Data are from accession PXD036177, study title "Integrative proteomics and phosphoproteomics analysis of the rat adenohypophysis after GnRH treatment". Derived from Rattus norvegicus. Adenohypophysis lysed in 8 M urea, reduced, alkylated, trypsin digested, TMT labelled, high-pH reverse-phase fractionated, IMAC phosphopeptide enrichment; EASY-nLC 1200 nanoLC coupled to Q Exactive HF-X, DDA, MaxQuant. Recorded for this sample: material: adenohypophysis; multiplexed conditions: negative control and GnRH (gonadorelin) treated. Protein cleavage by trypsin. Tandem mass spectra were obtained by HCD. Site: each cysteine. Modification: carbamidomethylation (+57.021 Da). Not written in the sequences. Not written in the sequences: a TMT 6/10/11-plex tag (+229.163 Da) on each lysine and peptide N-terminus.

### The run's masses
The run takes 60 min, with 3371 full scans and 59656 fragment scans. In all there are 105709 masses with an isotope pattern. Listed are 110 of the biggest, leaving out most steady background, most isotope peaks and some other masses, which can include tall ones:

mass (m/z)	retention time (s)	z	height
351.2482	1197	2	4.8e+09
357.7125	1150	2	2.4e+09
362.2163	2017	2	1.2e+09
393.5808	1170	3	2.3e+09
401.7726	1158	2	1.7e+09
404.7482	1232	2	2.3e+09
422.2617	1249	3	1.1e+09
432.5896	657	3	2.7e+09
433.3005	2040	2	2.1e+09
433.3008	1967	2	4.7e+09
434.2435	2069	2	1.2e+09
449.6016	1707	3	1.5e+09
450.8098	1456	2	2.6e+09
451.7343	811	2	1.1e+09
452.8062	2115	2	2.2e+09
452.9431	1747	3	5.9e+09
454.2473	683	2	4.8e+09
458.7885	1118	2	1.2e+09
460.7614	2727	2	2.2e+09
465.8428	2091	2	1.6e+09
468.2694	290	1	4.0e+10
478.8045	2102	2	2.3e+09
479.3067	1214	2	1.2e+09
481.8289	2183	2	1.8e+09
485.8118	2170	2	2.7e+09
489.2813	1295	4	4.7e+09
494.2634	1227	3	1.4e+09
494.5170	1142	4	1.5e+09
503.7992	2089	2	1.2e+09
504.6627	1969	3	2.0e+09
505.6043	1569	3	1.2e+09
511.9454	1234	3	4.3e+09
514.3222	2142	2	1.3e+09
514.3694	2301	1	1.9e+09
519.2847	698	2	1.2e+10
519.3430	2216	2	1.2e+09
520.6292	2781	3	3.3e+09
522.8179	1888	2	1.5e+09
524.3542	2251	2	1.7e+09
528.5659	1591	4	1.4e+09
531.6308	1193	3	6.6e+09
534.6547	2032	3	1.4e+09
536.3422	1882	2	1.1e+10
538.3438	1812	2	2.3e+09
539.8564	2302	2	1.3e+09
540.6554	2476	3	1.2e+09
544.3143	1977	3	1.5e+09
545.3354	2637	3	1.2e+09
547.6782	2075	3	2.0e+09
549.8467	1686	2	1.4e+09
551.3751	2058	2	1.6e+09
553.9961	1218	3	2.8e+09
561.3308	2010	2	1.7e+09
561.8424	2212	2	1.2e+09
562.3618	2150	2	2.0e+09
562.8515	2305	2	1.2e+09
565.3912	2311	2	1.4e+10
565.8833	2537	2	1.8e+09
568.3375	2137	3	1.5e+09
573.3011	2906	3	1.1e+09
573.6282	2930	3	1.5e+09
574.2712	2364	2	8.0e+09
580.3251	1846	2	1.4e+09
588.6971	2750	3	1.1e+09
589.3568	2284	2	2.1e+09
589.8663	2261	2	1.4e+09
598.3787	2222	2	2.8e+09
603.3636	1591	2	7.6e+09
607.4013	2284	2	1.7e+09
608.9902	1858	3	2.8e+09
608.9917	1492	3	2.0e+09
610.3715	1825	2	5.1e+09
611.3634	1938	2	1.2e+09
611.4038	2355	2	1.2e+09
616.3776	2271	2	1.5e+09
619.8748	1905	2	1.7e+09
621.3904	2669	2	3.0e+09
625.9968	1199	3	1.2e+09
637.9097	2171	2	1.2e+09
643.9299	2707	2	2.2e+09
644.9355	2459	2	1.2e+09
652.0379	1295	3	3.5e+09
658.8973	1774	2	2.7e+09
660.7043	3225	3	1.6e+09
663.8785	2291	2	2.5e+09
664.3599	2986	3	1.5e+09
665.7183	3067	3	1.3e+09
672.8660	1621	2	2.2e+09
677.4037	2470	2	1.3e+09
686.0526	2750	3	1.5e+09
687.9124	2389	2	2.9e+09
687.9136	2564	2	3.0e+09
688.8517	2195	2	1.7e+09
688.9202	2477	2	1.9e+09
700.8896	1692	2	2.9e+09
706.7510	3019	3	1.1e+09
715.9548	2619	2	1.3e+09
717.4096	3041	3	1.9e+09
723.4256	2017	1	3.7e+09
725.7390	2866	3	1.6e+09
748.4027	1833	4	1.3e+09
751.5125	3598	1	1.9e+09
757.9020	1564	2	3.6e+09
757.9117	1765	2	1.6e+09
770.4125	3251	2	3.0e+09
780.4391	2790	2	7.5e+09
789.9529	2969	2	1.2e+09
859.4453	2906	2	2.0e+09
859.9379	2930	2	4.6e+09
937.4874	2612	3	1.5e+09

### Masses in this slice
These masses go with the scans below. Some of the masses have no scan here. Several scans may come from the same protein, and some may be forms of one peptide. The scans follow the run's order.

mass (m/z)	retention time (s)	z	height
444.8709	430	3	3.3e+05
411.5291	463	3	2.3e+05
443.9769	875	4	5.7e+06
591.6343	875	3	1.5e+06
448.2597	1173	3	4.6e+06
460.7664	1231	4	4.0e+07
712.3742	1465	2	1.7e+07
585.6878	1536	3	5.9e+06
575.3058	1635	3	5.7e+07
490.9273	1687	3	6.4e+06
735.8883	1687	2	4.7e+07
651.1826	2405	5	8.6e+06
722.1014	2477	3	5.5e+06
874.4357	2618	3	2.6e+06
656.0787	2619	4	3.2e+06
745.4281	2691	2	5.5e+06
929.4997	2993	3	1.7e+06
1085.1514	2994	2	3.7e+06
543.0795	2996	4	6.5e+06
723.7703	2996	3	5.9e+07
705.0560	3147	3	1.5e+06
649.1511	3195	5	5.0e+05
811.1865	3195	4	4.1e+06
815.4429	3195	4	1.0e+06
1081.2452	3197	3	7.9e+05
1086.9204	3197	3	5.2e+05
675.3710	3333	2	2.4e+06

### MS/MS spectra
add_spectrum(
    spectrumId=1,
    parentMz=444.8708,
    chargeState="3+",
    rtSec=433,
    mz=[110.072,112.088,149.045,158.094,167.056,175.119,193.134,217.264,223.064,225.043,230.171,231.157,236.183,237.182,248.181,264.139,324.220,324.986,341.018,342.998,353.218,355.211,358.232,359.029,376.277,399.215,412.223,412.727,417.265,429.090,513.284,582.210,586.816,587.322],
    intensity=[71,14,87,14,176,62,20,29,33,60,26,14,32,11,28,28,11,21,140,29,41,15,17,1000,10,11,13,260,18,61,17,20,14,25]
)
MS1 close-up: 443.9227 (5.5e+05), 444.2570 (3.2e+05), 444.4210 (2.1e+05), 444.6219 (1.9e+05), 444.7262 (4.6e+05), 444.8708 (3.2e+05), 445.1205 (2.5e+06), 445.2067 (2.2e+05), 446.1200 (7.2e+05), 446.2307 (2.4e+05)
Fragment annotation:
immonium H	110.072
immonium R-17	112.088
y1-17	158.094
y1	175.119
intact tag	230.171
b3	513.284
y4	582.210
Leading candidate: APDTHCCSR, fairly high
Protein: Sodium-independent sulfate anion transporter (Slc26a11, F1M067)

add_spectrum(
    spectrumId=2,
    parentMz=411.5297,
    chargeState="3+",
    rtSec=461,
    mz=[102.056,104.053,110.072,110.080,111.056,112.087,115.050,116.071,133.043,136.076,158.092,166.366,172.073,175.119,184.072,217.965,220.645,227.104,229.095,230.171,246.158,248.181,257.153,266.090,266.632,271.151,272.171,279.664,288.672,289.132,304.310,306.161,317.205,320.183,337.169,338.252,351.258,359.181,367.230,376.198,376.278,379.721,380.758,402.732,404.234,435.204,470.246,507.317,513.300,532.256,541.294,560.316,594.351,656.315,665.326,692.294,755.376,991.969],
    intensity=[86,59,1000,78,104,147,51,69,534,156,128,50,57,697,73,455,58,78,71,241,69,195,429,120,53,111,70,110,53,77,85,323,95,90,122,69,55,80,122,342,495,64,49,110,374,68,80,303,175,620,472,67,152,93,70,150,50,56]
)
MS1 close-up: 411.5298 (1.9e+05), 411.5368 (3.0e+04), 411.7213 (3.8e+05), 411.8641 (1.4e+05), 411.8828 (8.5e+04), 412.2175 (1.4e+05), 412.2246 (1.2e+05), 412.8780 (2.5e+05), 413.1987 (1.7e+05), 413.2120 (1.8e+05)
Fragment annotation:
immonium E	102.056
immonium M	104.053
immonium H	110.072
immonium R-17	112.087
immonium C(cam)	133.043
y1-17	158.092
y1	175.119
PE internal	227.104
intact tag	230.171
y4^2+	266.632
b3^2+	271.151
y2-17	289.132
y2	306.161
b1	317.205
b2	404.234
y3	435.204
a3	513.300
y4	532.256
b3	541.294
y5	692.294
Leading candidate: SSHCPEMR, high
Protein: Beta-1,4-glucuronyltransferase 1 (B4gat1, D3ZHA1)

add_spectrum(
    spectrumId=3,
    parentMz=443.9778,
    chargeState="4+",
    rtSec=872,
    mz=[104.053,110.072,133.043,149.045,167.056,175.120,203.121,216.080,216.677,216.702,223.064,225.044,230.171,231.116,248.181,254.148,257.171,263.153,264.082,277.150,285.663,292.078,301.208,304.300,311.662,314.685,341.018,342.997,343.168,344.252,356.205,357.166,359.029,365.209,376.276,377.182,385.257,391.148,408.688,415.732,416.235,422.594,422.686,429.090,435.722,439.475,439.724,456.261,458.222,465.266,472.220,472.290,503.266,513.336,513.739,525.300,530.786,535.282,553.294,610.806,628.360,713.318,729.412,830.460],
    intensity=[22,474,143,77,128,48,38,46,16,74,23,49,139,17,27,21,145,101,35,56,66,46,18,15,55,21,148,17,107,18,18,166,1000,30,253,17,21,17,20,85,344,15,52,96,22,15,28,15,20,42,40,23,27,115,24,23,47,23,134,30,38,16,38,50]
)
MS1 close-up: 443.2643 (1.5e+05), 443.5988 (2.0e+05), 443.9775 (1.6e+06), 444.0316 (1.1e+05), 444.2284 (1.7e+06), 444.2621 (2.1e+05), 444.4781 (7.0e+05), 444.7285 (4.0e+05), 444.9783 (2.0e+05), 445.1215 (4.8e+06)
Fragment annotation:
immonium M	104.053
immonium H	110.072
immonium C(cam)	133.043
MV-28 internal	203.121
intact tag	230.171
MV internal	231.116
y2^2+	257.171
CM-28 internal	264.082
b3^2+	277.150
CM internal	292.078
b1	301.208
y3^2+	314.685
y4-18^2+	356.205
b4^2+	357.166
y4^2+	365.209
y1	376.276
CMV internal	391.148
y5^2+	415.732
b2	416.235
b5^2+	422.686
prec-18^4+	439.475
prec-17^4+	439.724
y6-18^2+	456.261
y6^2+	465.266
b6^2+	472.220
y2	513.336
b7-18^2+	513.739
a3	525.300
y7^2+	530.786
b3-18	535.282
b3	553.294
y8^2+	610.806
y3	628.360
b4	713.318
y4	729.412
y5	830.460
Leading candidate: ADHCMVTTDHK, high
Protein: Trafficking protein particle complex subunit 10 (Trappc10, F1MAQ4)

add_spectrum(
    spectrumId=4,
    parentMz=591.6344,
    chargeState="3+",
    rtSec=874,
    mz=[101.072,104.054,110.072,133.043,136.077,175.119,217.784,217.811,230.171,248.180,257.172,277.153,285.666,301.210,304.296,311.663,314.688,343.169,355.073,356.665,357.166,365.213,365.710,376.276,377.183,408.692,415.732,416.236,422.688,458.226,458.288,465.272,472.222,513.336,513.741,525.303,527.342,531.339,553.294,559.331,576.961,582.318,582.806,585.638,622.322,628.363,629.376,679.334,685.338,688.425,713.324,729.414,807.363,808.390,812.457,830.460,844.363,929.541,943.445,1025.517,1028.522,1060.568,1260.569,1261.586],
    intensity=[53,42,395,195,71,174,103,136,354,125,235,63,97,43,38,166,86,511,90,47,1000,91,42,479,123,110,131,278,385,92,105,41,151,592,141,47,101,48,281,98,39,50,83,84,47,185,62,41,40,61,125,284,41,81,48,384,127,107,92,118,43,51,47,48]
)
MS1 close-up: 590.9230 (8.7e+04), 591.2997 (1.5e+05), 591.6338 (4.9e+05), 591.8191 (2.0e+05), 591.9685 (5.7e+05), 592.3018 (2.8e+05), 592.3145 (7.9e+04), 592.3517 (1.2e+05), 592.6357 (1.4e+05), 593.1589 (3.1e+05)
The same neutral mass as scan 3, in a different charge state and at about the same time. Shared peaks include that scan's y2^2+, y3, y3^2+, y4, y4^2+, y5, y5^2+ and y6^2+.
Fragment annotation:
immonium M	104.054
immonium H	110.072
immonium C(cam)	133.043
intact tag	230.171
y2^2+	257.172
b3^2+	277.153
b1	301.210
y3^2+	314.688
b4^2+	357.166
y4^2+	365.213
y1	376.276
y5^2+	415.732
b2	416.236
b5^2+	422.688
y6^2+	465.272
b6^2+	472.222
y2	513.336
b7-18^2+	513.741
a3	525.303
b3	553.294
prec-18^3+	585.638
y3	628.363
y9^2+	679.334
b4	713.324
y4	729.414
y5-18	812.457
y5	830.460
b5	844.363
y6	929.541
b6	943.445
y7	1060.568
b9	1260.569
Leading candidate: ADHCMVTTDHK, high
Protein: Trafficking protein particle complex subunit 10 (Trappc10, F1MAQ4)

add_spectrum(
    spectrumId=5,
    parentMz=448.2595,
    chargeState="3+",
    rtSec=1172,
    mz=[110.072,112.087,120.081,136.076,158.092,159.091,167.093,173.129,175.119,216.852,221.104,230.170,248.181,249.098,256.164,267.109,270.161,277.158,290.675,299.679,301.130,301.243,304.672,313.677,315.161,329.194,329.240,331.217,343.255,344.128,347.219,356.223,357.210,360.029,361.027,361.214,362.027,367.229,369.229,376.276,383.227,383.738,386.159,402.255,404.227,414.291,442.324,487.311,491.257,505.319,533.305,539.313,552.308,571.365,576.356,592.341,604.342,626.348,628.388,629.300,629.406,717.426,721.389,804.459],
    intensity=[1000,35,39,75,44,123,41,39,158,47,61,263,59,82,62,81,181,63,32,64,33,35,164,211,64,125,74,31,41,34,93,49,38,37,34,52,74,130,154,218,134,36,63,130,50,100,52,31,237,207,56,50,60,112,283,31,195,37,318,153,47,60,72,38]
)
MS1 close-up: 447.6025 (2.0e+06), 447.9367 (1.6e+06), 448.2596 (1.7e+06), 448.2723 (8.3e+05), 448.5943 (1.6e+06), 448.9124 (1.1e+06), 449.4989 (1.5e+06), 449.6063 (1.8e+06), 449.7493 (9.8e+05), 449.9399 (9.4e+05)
Fragment annotation:
immonium H	110.072
immonium R-17	112.087
y1-17	158.092
y1	175.119
intact tag	230.170
b3^2+	270.161
b4-18^2+	304.672
b4^2+	313.677
b1	331.217
b5-18^2+	361.214
b2	402.255
y4	404.227
y5	491.257
b3	539.313
y6	604.342
b4	626.348
y7	717.426
y8	804.459
Leading candidate: TAHSLLSAGTR, high
Protein: Trafficking protein particle complex subunit 10 (Trappc10, F1MAQ4)

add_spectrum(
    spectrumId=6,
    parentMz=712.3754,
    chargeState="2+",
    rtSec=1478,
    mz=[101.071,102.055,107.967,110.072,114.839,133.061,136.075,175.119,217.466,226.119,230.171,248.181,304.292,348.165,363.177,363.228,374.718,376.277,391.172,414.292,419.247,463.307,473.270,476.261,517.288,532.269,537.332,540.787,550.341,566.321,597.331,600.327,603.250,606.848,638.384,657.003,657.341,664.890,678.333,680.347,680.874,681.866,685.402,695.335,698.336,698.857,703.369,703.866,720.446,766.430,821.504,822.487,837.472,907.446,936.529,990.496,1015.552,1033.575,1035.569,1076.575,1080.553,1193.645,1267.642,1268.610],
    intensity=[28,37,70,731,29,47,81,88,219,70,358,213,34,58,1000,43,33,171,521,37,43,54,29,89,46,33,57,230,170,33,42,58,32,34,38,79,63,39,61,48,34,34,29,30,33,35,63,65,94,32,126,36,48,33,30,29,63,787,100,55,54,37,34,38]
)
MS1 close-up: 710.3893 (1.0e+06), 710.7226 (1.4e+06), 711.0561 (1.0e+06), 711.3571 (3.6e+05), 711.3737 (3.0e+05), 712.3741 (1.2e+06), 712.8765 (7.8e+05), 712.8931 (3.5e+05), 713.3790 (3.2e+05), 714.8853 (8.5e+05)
Fragment annotation: none made
Leading candidate: no reliable match

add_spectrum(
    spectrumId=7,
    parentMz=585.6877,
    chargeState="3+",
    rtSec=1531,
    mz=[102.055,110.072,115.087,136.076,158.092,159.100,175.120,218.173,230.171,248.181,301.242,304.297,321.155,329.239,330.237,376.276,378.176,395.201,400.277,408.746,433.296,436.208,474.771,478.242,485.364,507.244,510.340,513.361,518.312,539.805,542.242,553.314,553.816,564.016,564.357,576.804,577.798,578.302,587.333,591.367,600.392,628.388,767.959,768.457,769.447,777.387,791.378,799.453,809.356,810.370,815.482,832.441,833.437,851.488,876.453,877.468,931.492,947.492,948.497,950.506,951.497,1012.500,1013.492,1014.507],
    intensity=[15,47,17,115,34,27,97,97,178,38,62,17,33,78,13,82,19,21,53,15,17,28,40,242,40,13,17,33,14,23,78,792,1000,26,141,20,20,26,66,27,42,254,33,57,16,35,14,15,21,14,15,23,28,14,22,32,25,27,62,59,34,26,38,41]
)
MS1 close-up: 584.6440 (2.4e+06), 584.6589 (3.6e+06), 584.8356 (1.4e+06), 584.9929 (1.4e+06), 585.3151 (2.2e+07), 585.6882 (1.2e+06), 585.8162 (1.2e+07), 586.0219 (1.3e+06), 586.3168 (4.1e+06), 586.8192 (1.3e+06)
Fragment annotation: none made
Leading candidate: no reliable match

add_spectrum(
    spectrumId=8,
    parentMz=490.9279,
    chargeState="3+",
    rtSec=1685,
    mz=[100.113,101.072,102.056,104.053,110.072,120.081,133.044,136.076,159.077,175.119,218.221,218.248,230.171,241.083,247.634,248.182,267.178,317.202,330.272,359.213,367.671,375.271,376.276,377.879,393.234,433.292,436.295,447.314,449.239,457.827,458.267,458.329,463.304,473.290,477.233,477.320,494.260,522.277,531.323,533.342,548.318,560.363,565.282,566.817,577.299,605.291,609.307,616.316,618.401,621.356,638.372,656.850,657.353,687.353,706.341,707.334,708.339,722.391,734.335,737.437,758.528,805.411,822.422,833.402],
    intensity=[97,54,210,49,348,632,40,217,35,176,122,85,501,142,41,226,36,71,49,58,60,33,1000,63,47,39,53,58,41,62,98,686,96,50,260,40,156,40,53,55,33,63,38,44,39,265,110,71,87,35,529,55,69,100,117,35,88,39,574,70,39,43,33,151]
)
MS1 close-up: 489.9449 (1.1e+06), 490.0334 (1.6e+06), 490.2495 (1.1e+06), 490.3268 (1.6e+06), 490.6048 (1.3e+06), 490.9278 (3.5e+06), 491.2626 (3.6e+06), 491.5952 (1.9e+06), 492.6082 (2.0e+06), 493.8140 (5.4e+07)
Fragment annotation:
immonium Q	101.072
immonium E	102.056
immonium F	120.081
immonium C(cam)	133.044
intact tag	230.171
b1	317.202
y1	376.276
a2	449.239
y2-18	473.290
b2	477.233
a3	577.299
b3	605.291
y3	638.372
a4	706.341
b4	734.335
y4	737.437
a5	805.411
b5	833.402
Leading candidate: SCQEVFDK, high
Protein: Beta-1,4-glucuronyltransferase 1 (B4gat1, D3ZHA1)

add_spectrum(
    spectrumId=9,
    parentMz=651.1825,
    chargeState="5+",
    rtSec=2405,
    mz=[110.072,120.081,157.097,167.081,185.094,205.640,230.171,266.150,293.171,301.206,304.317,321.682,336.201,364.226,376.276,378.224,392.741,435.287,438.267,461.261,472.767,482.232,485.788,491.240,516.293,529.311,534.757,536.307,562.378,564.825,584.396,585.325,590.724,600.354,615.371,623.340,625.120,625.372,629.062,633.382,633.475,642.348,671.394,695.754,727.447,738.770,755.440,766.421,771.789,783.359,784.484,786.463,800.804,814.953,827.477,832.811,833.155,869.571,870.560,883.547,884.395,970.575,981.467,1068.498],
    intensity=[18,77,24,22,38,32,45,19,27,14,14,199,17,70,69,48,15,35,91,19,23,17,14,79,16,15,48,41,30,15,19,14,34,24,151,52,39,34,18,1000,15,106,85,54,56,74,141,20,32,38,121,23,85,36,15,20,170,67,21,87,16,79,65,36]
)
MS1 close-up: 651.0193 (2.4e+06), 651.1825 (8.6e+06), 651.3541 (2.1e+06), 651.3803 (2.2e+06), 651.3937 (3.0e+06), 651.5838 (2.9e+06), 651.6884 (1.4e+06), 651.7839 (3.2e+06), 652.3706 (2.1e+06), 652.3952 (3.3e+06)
Fragment annotation:
immonium H	110.072
immonium F	120.081
intact tag	230.171
b3^2+	293.171
b1	301.206
b4^2+	321.682
y1	376.276
b5^2+	378.224
y6^2+	435.287
b2	438.267
b7-18^2+	461.261
y3	562.378
y10^3+	590.724
y11^3+	629.062
y13^3+	695.754
a5	727.447
y14^3+	738.770
b5	755.440
y15^3+	771.789
y16^3+	800.804
y17^3+	833.155
y6	869.571
Leading candidate: AHFGLPSVEAEDKEGKPPISVK, high
Protein: AP-1 complex subunit mu-1 (Ap1m1, Q32Q06)

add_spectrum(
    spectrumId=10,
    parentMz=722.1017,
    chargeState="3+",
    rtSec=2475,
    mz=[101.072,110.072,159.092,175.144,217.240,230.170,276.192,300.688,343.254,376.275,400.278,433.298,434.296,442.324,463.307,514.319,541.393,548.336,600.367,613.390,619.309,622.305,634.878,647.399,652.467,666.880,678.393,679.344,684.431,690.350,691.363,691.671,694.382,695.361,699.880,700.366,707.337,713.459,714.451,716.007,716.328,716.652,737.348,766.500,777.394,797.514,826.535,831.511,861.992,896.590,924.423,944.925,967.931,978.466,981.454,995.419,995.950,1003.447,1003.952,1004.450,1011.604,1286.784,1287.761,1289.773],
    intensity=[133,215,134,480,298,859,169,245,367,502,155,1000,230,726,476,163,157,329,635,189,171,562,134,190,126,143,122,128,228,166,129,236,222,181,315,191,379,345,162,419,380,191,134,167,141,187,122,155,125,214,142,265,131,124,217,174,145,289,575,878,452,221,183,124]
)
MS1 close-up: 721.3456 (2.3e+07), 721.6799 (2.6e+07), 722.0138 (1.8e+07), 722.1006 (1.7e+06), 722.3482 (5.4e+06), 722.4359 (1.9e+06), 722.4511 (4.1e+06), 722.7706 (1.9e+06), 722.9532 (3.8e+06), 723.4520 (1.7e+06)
Fragment annotation:
immonium Q	101.072
immonium H	110.072
intact tag	230.170
y3^2+	300.688
b1	343.254
y1	376.275
b2	442.324
y2	463.307
y3	600.367
b4	652.467
y4	713.459
b5	766.500
y5	826.535
y13^2+	861.992
Leading candidate: LVPLNTQSQQLIHSK, high
Protein: Trafficking protein particle complex subunit 10 (Trappc10, F1MAQ4)

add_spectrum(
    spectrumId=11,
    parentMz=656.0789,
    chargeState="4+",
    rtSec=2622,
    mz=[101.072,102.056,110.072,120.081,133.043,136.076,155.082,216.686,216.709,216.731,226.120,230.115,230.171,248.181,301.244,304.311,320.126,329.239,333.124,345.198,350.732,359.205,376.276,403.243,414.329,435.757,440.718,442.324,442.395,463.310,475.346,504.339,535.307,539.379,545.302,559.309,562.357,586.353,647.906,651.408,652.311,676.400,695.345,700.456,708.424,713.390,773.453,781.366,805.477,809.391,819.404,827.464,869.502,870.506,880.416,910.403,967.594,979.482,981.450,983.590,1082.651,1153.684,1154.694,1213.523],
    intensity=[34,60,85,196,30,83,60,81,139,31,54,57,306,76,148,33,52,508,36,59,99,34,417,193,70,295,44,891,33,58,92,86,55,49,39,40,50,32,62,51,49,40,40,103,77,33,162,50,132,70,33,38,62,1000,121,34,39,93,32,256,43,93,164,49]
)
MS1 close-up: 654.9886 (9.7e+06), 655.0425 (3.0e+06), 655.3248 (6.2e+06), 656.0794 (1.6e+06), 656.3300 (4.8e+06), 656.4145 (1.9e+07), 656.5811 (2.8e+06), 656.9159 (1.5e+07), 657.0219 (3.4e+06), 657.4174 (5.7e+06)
Fragment annotation:
immonium Q	101.072
immonium F	120.081
immonium C(cam)	133.043
immonium Y	136.076
APG internal	226.120
intact tag	230.171
M[+15.9949]AT internal	320.126
GQM[+15.9949] internal	333.124
y1	376.276
y5^2+	403.243
y2	504.339
b3	535.307
y3	651.408
b4	695.345
y4	708.424
y5	805.477
b5	809.391
b6	880.416
b7	979.482
Leading candidate: YAACNAVGQM[+15.9949]ATDFAPGFQK, high
Protein: Importin 5 (Ipo5, A0ABK0LAL4)
Probable co-eluting peptide: VLPPNWK (2+, m/z 656.41): b2 442.324, b3 539.379, y2 562.357, y3 676.400, y4 773.453, y5 870.506, y6 983.590

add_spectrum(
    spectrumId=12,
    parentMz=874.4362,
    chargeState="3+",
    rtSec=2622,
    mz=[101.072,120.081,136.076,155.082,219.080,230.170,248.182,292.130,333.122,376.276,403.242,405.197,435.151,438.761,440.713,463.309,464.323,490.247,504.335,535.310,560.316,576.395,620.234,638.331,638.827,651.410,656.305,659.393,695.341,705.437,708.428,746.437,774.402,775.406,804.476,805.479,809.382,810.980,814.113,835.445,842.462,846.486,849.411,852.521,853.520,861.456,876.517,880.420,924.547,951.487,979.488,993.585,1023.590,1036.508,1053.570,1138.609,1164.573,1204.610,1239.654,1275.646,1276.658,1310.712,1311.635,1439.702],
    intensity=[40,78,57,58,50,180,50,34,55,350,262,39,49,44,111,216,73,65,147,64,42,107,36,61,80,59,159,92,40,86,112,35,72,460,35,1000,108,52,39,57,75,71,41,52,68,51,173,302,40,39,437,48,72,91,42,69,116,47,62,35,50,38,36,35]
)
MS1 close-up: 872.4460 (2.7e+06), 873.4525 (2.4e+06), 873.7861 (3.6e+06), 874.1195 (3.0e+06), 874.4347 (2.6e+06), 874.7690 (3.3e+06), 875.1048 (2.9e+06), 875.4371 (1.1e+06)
Same neutral mass as scan 11, at another charge and at about the same time. Recurring here: that scan's b6, b7, y1, y2, y3, y4, y5 and y5^2+.
Fragment annotation:
immonium Q	101.072
immonium F	120.081
immonium Y	136.076
PG internal	155.082
M[+15.9949]A internal	219.080
intact tag	230.170
GQM[+15.9949] internal	333.122
y1	376.276
y5^2+	403.242
y6^2+	438.761
y2	504.335
b3	535.310
y3	651.410
b4	695.341
y4	708.428
y5	805.479
b5	809.382
y6	876.517
b6	880.420
a7	951.487
b7	979.488
y7	1023.590
b8	1036.508
y8	1138.609
b9	1164.573
y9	1239.654
y10	1310.712
Leading candidate: YAACNAVGQM[+15.9949]ATDFAPGFQK, high
Protein: Importin 5 (Ipo5, A0ABK0LAL4)

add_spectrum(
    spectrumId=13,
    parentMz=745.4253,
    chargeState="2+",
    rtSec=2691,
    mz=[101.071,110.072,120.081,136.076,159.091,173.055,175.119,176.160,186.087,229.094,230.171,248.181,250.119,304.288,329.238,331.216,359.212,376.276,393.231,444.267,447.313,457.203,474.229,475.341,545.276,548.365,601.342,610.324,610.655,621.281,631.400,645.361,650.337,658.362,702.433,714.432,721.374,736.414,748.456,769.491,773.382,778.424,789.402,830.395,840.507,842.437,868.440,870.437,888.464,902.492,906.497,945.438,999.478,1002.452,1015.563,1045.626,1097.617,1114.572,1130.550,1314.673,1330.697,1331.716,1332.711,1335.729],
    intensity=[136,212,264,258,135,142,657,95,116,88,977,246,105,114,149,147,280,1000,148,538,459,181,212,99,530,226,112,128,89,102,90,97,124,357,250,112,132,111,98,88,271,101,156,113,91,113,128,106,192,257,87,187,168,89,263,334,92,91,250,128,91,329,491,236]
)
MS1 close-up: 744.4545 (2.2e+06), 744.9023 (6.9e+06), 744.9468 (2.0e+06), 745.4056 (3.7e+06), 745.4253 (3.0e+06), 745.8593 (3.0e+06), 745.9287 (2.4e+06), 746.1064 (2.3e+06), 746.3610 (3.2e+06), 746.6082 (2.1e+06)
Fragment annotation:
immonium Q	101.071
immonium F	120.081
immonium Y	136.076
intact tag	230.171
y1	376.276
b1	393.231
y2	475.341
b3	650.337
b4	721.374
prec-18^2+	736.414
y4	769.491
y5	840.507
b5	868.440
y7	1097.617
b7	1114.572
Leading candidate: YQEAFFVK, high
Protein: Dedicator of cytokinesis protein 4 (Dock4, A0A8I5ZNR8)
Probable co-eluting peptide: ELEGMLLPSDR (2+, m/z 744.90): y1 175.119, y4 474.229, b3 601.342, b4 658.362, b5 789.402, y8 888.464, b7 1015.563, b10 1314.673

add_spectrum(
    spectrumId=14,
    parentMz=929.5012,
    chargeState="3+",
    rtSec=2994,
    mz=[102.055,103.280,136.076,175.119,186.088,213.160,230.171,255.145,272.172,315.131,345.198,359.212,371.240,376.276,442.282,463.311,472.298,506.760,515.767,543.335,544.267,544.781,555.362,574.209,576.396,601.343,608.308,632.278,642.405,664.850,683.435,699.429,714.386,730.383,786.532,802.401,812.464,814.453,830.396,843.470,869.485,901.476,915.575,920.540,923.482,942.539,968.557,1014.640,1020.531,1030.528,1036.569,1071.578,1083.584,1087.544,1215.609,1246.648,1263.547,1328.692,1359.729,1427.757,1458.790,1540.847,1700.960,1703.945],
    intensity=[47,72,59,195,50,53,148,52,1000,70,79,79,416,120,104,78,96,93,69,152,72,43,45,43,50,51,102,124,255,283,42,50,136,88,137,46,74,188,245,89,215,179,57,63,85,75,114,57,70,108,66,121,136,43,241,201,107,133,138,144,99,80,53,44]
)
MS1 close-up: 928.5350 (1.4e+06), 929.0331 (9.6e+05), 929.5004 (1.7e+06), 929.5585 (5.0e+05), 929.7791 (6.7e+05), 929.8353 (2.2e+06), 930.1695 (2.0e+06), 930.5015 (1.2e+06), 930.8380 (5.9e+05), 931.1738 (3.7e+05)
Fragment annotation:
immonium E	102.055
immonium Y	136.076
y1	175.119
GQ internal	186.088
IV internal	213.160
intact tag	230.171
y2-17	255.145
y2	272.172
EGQ internal	315.131
b1	359.212
y3	371.240
y4	442.282
b2	472.298
b3	543.335
y5	555.362
b4	642.405
b5	699.429
y7	812.464
b6	814.453
y8	869.485
b7	901.476
y9	968.557
b8	1030.528
y10	1083.584
b9	1087.544
b10	1215.609
y11	1246.648
b11	1328.692
y12	1359.729
b12	1427.757
y13	1458.790
b13	1540.847
Leading candidate: EIAVGDSEGQIVIYDVGEQIAVPR, high
Protein: Isoform 2B of Cytoplasmic dynein 1 intermediate chain 2 (Dync1i2, Q62871-2) (or a close relative)

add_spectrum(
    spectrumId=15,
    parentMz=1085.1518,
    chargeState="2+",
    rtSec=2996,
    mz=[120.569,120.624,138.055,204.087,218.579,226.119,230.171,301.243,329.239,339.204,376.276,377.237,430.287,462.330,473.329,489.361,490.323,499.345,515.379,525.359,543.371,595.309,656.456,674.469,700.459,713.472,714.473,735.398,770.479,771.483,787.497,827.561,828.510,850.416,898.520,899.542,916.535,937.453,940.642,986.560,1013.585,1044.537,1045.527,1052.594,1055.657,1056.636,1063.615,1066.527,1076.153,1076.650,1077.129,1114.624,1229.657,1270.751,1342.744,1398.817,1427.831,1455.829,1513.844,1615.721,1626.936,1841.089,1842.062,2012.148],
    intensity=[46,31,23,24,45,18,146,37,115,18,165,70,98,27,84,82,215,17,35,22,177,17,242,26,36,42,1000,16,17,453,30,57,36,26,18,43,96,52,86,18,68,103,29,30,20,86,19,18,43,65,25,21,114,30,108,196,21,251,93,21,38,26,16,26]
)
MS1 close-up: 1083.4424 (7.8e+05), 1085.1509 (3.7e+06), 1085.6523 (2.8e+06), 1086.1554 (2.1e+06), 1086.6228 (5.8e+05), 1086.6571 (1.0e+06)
Fragment annotation:
PQ internal	226.119
intact tag	230.171
a1	301.243
b1	329.239
IPQ internal	339.204
y1	376.276
b2	430.287
y2	489.361
a3	515.379
b3-18	525.359
b3	543.371
b4	656.456
y4	714.473
b5	771.483
y5	827.561
b6	828.510
b7	899.542
y6	940.642
prec-18^2+	1076.153
prec-18^2+ isotope	1076.650
b9	1114.624
b10	1229.657
y9	1270.751
b11	1342.744
y11	1398.817
a12	1427.831
b12	1455.829
y12	1513.844
y13	1626.936
Leading candidate: VTILN[+0.9840]GASQDLIPQLK, high
Protein: Catechol O-methyltransferase (Comt, P22734)

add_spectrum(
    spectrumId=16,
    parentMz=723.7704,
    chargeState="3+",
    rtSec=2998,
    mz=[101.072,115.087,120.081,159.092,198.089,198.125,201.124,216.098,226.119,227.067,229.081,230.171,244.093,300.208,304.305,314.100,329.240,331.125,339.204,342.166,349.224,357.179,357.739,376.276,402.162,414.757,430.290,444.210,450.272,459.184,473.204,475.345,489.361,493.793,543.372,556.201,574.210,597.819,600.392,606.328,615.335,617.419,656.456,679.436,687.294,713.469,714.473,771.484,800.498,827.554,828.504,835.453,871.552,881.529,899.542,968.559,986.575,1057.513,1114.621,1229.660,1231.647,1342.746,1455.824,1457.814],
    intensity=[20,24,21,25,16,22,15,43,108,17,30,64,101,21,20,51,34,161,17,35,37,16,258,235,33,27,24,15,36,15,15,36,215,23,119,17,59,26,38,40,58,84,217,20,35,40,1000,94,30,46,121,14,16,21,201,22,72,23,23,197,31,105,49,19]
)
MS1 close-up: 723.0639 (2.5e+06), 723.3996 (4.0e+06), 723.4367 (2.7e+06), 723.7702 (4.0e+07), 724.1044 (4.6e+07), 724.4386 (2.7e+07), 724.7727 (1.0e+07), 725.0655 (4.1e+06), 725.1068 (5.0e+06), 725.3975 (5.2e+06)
Same neutral mass as scan 15, in a different charge state and at about the same time. Recurring here: scan 15's b7, b10, b11, b12, y1, y2, y4 and y5.
Fragment annotation:
immonium Q	101.072
SQ-18 internal	198.089
PQ-28 internal	198.125
SQ internal	216.098
PQ internal	226.119
intact tag	230.171
QD internal	244.093
b1	329.240
SQD internal	331.125
IPQ internal	339.204
y4-17^2+	349.224
QDL internal	357.179
y4^2+	357.739
y1	376.276
ASQD internal	402.162
b2	430.290
SQDL internal	444.210
y2	489.361
b3	543.372
y3-17	600.392
y3	617.419
b4	656.456
y4	714.473
b5	771.484
y5	827.554
b6	828.504
a7	871.552
b7-18	881.529
b7	899.542
b8-18	968.559
b8	986.575
b10	1229.660
b11	1342.746
b12	1455.824
Leading candidate: VTILN[+0.9840]GASQDLIPQLK, high
Protein: Catechol O-methyltransferase (Comt, P22734)

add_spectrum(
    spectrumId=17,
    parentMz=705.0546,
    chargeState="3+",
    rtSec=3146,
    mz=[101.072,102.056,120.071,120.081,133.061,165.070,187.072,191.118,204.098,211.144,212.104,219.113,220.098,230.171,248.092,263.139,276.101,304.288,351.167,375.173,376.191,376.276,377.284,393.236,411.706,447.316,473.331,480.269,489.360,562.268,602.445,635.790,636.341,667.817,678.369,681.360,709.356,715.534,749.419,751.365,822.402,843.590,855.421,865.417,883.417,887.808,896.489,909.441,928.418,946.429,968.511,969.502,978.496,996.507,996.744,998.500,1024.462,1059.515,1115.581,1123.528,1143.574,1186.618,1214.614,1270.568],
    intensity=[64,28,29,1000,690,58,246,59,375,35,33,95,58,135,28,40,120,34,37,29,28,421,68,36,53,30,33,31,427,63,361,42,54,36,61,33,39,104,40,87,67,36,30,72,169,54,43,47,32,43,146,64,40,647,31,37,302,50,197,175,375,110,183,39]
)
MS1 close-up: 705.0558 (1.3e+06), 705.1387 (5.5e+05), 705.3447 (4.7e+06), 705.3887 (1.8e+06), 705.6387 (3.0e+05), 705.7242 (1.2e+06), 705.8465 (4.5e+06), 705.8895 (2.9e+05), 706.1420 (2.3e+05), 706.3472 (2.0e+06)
Fragment annotation:
immonium Q	101.072
immonium F	120.081
intact tag	230.171
VM[+15.9949]Q internal	375.173
y1	376.276
y2	489.360
y3	602.445
b3	636.341
y4	715.534
b4	751.365
b5	822.402
y5	843.590
b6	909.441
b7	1024.462
b8	1123.528
b9	1270.568
Leading candidate: FMQDASDVM[+15.9949]QLLLK, high
Protein: Importin 5 (Ipo5, A0ABK0LAL4)

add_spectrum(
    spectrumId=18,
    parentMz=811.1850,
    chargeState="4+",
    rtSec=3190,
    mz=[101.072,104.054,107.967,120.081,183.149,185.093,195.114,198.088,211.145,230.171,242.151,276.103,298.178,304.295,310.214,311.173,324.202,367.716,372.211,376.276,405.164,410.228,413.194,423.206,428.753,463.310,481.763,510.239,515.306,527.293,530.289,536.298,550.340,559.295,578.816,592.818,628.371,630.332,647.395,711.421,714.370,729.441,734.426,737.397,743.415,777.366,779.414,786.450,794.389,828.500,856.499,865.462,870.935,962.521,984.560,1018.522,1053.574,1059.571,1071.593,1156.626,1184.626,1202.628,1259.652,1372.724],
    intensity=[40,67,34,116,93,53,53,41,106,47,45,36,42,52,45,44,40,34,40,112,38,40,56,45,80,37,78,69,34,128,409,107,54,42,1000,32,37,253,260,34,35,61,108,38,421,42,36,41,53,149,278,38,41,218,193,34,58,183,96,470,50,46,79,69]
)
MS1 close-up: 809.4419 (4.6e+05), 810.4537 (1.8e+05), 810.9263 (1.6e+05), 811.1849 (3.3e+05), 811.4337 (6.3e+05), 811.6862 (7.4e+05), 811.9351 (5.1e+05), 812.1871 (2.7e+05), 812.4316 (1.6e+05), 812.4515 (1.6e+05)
Fragment annotation:
immonium Q	101.072
immonium M	104.054
PI-28 internal	183.149
SP internal	185.093
PP internal	195.114
PI internal	211.145
intact tag	230.171
LQ internal	242.151
SMG internal	276.103
SPI internal	298.178
PIV internal	310.214
y4^2+	324.202
y5^2+	367.716
y1	376.276
TTDS internal	405.164
PPPM internal	423.206
y2	463.310
y7^2+	481.763
PPPMS internal	510.239
y8^2+	530.289
y3	550.340
b3	559.295
y9^2+	578.816
b4	630.332
y4	647.395
y5	734.426
b5	743.415
a6	828.500
b6	856.499
y6	865.462
y7	962.521
b7	984.560
b8-18	1053.574
y8	1059.571
b8	1071.593
y9	1156.626
b9-18	1184.626
b9	1202.628
b10	1259.652
b11	1372.724
Leading candidate: EAEALLQSMGLTTDSPIVPPPMSPSSK, high
Protein: Isoform 2B of Cytoplasmic dynein 1 intermediate chain 2 (Dync1i2, Q62871-2) (or a close relative)

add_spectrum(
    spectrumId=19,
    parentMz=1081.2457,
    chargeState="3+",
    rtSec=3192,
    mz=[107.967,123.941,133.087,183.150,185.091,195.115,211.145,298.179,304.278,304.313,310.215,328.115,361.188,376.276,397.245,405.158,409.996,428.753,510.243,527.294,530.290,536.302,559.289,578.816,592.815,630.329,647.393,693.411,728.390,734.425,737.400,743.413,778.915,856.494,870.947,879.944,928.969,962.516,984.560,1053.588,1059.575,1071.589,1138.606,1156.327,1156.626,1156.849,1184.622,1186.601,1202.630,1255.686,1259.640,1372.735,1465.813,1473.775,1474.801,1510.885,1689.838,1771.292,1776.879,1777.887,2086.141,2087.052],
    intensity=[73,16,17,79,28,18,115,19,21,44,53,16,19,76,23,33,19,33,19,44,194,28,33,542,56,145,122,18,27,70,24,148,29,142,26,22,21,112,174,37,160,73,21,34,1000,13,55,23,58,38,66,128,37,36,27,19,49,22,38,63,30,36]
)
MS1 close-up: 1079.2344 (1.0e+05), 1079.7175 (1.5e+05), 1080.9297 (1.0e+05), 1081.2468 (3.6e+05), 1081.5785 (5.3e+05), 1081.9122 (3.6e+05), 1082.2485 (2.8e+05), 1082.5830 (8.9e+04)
Same neutral mass as scan 18, in a different charge state and at about the same time. Shared peaks include scan 18's y1, y4, y5, y7, y8, y8^2+, y9 and y9^2+.
Fragment annotation:
PI-28 internal	183.150
SP internal	185.091
PP internal	195.115
PI internal	211.145
PIV internal	310.215
y1	376.276
SPIV internal	397.245
y8^2+	530.290
b3	559.289
y9^2+	578.816
b4	630.329
y4	647.393
y5	734.425
b5	743.413
b6	856.494
y7	962.516
b7	984.560
b8-18	1053.588
y8	1059.575
b8	1071.589
y9-18	1138.606
y9	1156.626
b9-18	1184.622
b9	1202.630
y10	1255.686
b10	1259.640
b11	1372.735
y12	1465.813
b12	1473.775
b14	1689.838
b15	1776.879
b15 isotope	1777.887
Leading candidate: EAEALLQSMGLTTDSPIVPPPMSPSSK, high
Protein: Isoform 2B of Cytoplasmic dynein 1 intermediate chain 2 (Dync1i2, Q62871-2) (or a close relative)

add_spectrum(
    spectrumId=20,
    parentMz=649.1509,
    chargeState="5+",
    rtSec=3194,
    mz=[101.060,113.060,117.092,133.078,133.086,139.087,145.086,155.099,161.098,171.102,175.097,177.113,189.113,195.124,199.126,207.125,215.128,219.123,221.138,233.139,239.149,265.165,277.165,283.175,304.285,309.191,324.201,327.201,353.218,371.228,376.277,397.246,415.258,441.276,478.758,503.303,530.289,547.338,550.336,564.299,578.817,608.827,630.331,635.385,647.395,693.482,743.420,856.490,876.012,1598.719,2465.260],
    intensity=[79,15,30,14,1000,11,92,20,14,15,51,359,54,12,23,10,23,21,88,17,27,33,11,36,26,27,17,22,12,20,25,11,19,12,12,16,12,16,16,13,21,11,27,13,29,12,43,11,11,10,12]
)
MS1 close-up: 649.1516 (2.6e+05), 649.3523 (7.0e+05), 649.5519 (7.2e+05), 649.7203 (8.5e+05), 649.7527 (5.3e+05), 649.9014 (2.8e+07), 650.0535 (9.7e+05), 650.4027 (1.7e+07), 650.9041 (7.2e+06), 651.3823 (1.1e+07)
The same neutral mass as scan 19, in a different charge state and at about the same time. Recurring here: that scan's b4, b5, y1, y4, y8^2+ and y9^2+.
Fragment annotation:
y4^2+	324.201
y1	376.277
y8^2+	530.289
y3	550.336
y9^2+	578.817
b4	630.331
y4	647.395
b5	743.420
Leading candidate: EAEALLQSMGLTTDSPIVPPPMSPSSK, fairly high
Protein: Isoform 2B of Cytoplasmic dynein 1 intermediate chain 2 (Dync1i2, Q62871-2) (or a close relative)

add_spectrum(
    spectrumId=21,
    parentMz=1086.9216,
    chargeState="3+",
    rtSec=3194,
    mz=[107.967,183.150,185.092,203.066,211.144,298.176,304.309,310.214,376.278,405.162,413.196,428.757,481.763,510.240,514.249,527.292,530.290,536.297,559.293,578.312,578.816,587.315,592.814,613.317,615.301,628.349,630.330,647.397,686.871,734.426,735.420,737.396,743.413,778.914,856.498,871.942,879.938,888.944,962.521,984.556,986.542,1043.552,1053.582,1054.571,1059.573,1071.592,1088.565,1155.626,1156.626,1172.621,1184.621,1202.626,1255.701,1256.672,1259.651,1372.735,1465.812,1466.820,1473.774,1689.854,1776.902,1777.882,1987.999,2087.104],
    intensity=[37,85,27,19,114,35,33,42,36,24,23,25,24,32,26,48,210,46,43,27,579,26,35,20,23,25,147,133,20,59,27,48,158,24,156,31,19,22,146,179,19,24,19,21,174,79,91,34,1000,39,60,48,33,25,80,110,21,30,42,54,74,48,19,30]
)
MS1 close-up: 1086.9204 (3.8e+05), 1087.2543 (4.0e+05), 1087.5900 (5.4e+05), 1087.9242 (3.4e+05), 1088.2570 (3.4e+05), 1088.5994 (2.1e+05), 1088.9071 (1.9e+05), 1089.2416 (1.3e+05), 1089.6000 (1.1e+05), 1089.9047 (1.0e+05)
Fragment annotation:
SP internal	185.092
DS internal	203.066
IVP internal	310.214
y1	376.278
TTDS internal	405.162
y7^2+	481.763
PPPMS internal	510.240
y8^2+	530.290
b3	559.293
y9^2+	578.816
y10^2+	628.349
b4	630.330
y4	647.397
y5	734.426
b5	743.413
b6	856.498
y7	962.521
b7	984.556
b8-18	1053.582
b8-17	1054.571
y8	1059.573
b8	1071.592
y9	1156.626
b9-18	1184.621
b9	1202.626
y10	1255.701
b10	1259.651
b11	1372.735
b12	1473.774
b14	1689.854
b15	1776.902
Leading candidate: EAEALLQSMGLTTDSP[+15.9949]IVPPPMSPSSK picked at isotope +1, fairly high
Protein: Isoform 2B of Cytoplasmic dynein 1 intermediate chain 2 (Dync1i2, Q62871-2) (or a close relative)

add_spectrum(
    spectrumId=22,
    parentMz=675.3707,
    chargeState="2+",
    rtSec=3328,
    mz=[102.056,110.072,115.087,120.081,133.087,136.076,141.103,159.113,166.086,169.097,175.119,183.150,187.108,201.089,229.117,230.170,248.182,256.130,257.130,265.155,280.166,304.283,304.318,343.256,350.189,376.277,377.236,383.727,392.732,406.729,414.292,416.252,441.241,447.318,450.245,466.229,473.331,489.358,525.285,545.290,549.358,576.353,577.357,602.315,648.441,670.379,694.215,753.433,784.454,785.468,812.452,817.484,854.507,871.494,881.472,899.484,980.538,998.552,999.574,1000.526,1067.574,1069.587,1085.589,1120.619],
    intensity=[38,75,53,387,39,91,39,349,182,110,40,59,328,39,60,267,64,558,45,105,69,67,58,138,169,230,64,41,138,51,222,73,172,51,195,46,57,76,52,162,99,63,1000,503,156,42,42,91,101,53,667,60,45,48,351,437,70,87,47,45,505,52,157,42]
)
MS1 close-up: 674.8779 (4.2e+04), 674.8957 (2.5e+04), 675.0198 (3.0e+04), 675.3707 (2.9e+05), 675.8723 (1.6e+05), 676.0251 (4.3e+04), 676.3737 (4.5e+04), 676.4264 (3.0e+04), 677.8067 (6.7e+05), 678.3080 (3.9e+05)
Fragment annotation:
immonium E	102.056
immonium F	120.081
y1	166.086
intact tag	230.170
y2	265.155
b1	416.252
b2	545.290
b3	602.315
a5	784.454
b5	812.452
a6	871.494
b6-18	881.472
b6	899.484
b7-18	980.538
b7	998.552
b8-18	1067.574
b8	1085.589
Leading candidate: WEGPLSVSVF, high
Protein: Beta-1,4-glucuronyltransferase 1 (B4gat1, D3ZHA1)

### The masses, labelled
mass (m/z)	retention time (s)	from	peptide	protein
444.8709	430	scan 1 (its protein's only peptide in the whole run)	APDTHCCSR	Slc26a11 (rests on one peptide)
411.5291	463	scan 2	SSHCPEMR	B4gat1
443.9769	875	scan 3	ADHCMVTTDHK	Trappc10
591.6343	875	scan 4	ADHCMVTTDHK	Trappc10
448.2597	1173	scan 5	TAHSLLSAGTR	Trappc10
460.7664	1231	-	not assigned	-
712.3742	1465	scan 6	not assigned	-
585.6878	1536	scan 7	not assigned	-
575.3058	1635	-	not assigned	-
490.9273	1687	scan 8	SCQEVFDK	B4gat1
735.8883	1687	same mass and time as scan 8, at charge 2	SCQEVFDK	B4gat1
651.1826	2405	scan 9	AHFGLPSVEAEDKEGKPPISVK	Ap1m1
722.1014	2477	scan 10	LVPLNTQSQQLIHSK	Trappc10
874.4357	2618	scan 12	YAACNAVGQM[+15.9949]ATDFAPGFQK	Ipo5
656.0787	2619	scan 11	YAACNAVGQM[+15.9949]ATDFAPGFQK	Ipo5
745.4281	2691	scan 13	YQEAFFVK	Dock4
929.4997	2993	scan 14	EIAVGDSEGQIVIYDVGEQIAVPR	Dync1i2 (or a close relative)
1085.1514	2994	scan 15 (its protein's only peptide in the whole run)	VTILN[+0.9840]GASQDLIPQLK	Comt (rests on one peptide)
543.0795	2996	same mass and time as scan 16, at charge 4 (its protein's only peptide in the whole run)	VTILN[+0.9840]GASQDLIPQLK	Comt (rests on one peptide)
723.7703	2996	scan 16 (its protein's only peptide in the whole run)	VTILN[+0.9840]GASQDLIPQLK	Comt (rests on one peptide)
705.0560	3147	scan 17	FMQDASDVM[+15.9949]QLLLK	Ipo5
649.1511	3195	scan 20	EAEALLQSMGLTTDSPIVPPPMSPSSK	Dync1i2 (or a close relative)
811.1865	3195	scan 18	EAEALLQSMGLTTDSPIVPPPMSPSSK	Dync1i2 (or a close relative)
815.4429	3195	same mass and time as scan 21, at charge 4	EAEALLQSMGLTTDSP[+15.9949]IVPPPMSPSSK picked at isotope +1	Dync1i2 (or a close relative)
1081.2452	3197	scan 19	EAEALLQSMGLTTDSPIVPPPMSPSSK	Dync1i2 (or a close relative)
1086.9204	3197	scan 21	EAEALLQSMGLTTDSP[+15.9949]IVPPPMSPSSK picked at isotope +1	Dync1i2 (or a close relative)
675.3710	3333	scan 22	WEGPLSVSVF	B4gat1

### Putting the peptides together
- Scans 2, 8 and 22: 3 peptides of Beta-1,4-glucuronyltransferase 1 (B4gat1, D3ZHA1). These scans cover residues 116-125, 143-150 and 181-188 of its 415 residues.
- Scans 3, 4, 5 and 10: 3 peptides of Trafficking protein particle complex subunit 10 (Trappc10, F1MAQ4). These scans cover residues 913-923, 947-957 and 990-1004 of its 1259 residues.
- Scans 11, 12 and 17: 2 peptides of Importin 5 (Ipo5, A0ABK0LAL4). These scans cover residues 562-581 and 718-731 of its 1242 residues.
- Scans 14, 18, 19, 20 and 21: 2 peptides of Isoform 2B of Cytoplasmic dynein 1 intermediate chain 2 (Dync1i2, Q62871-2). These scans cover residues 59-85 and 578-601 of its 632 residues. Each could also come from a close relative.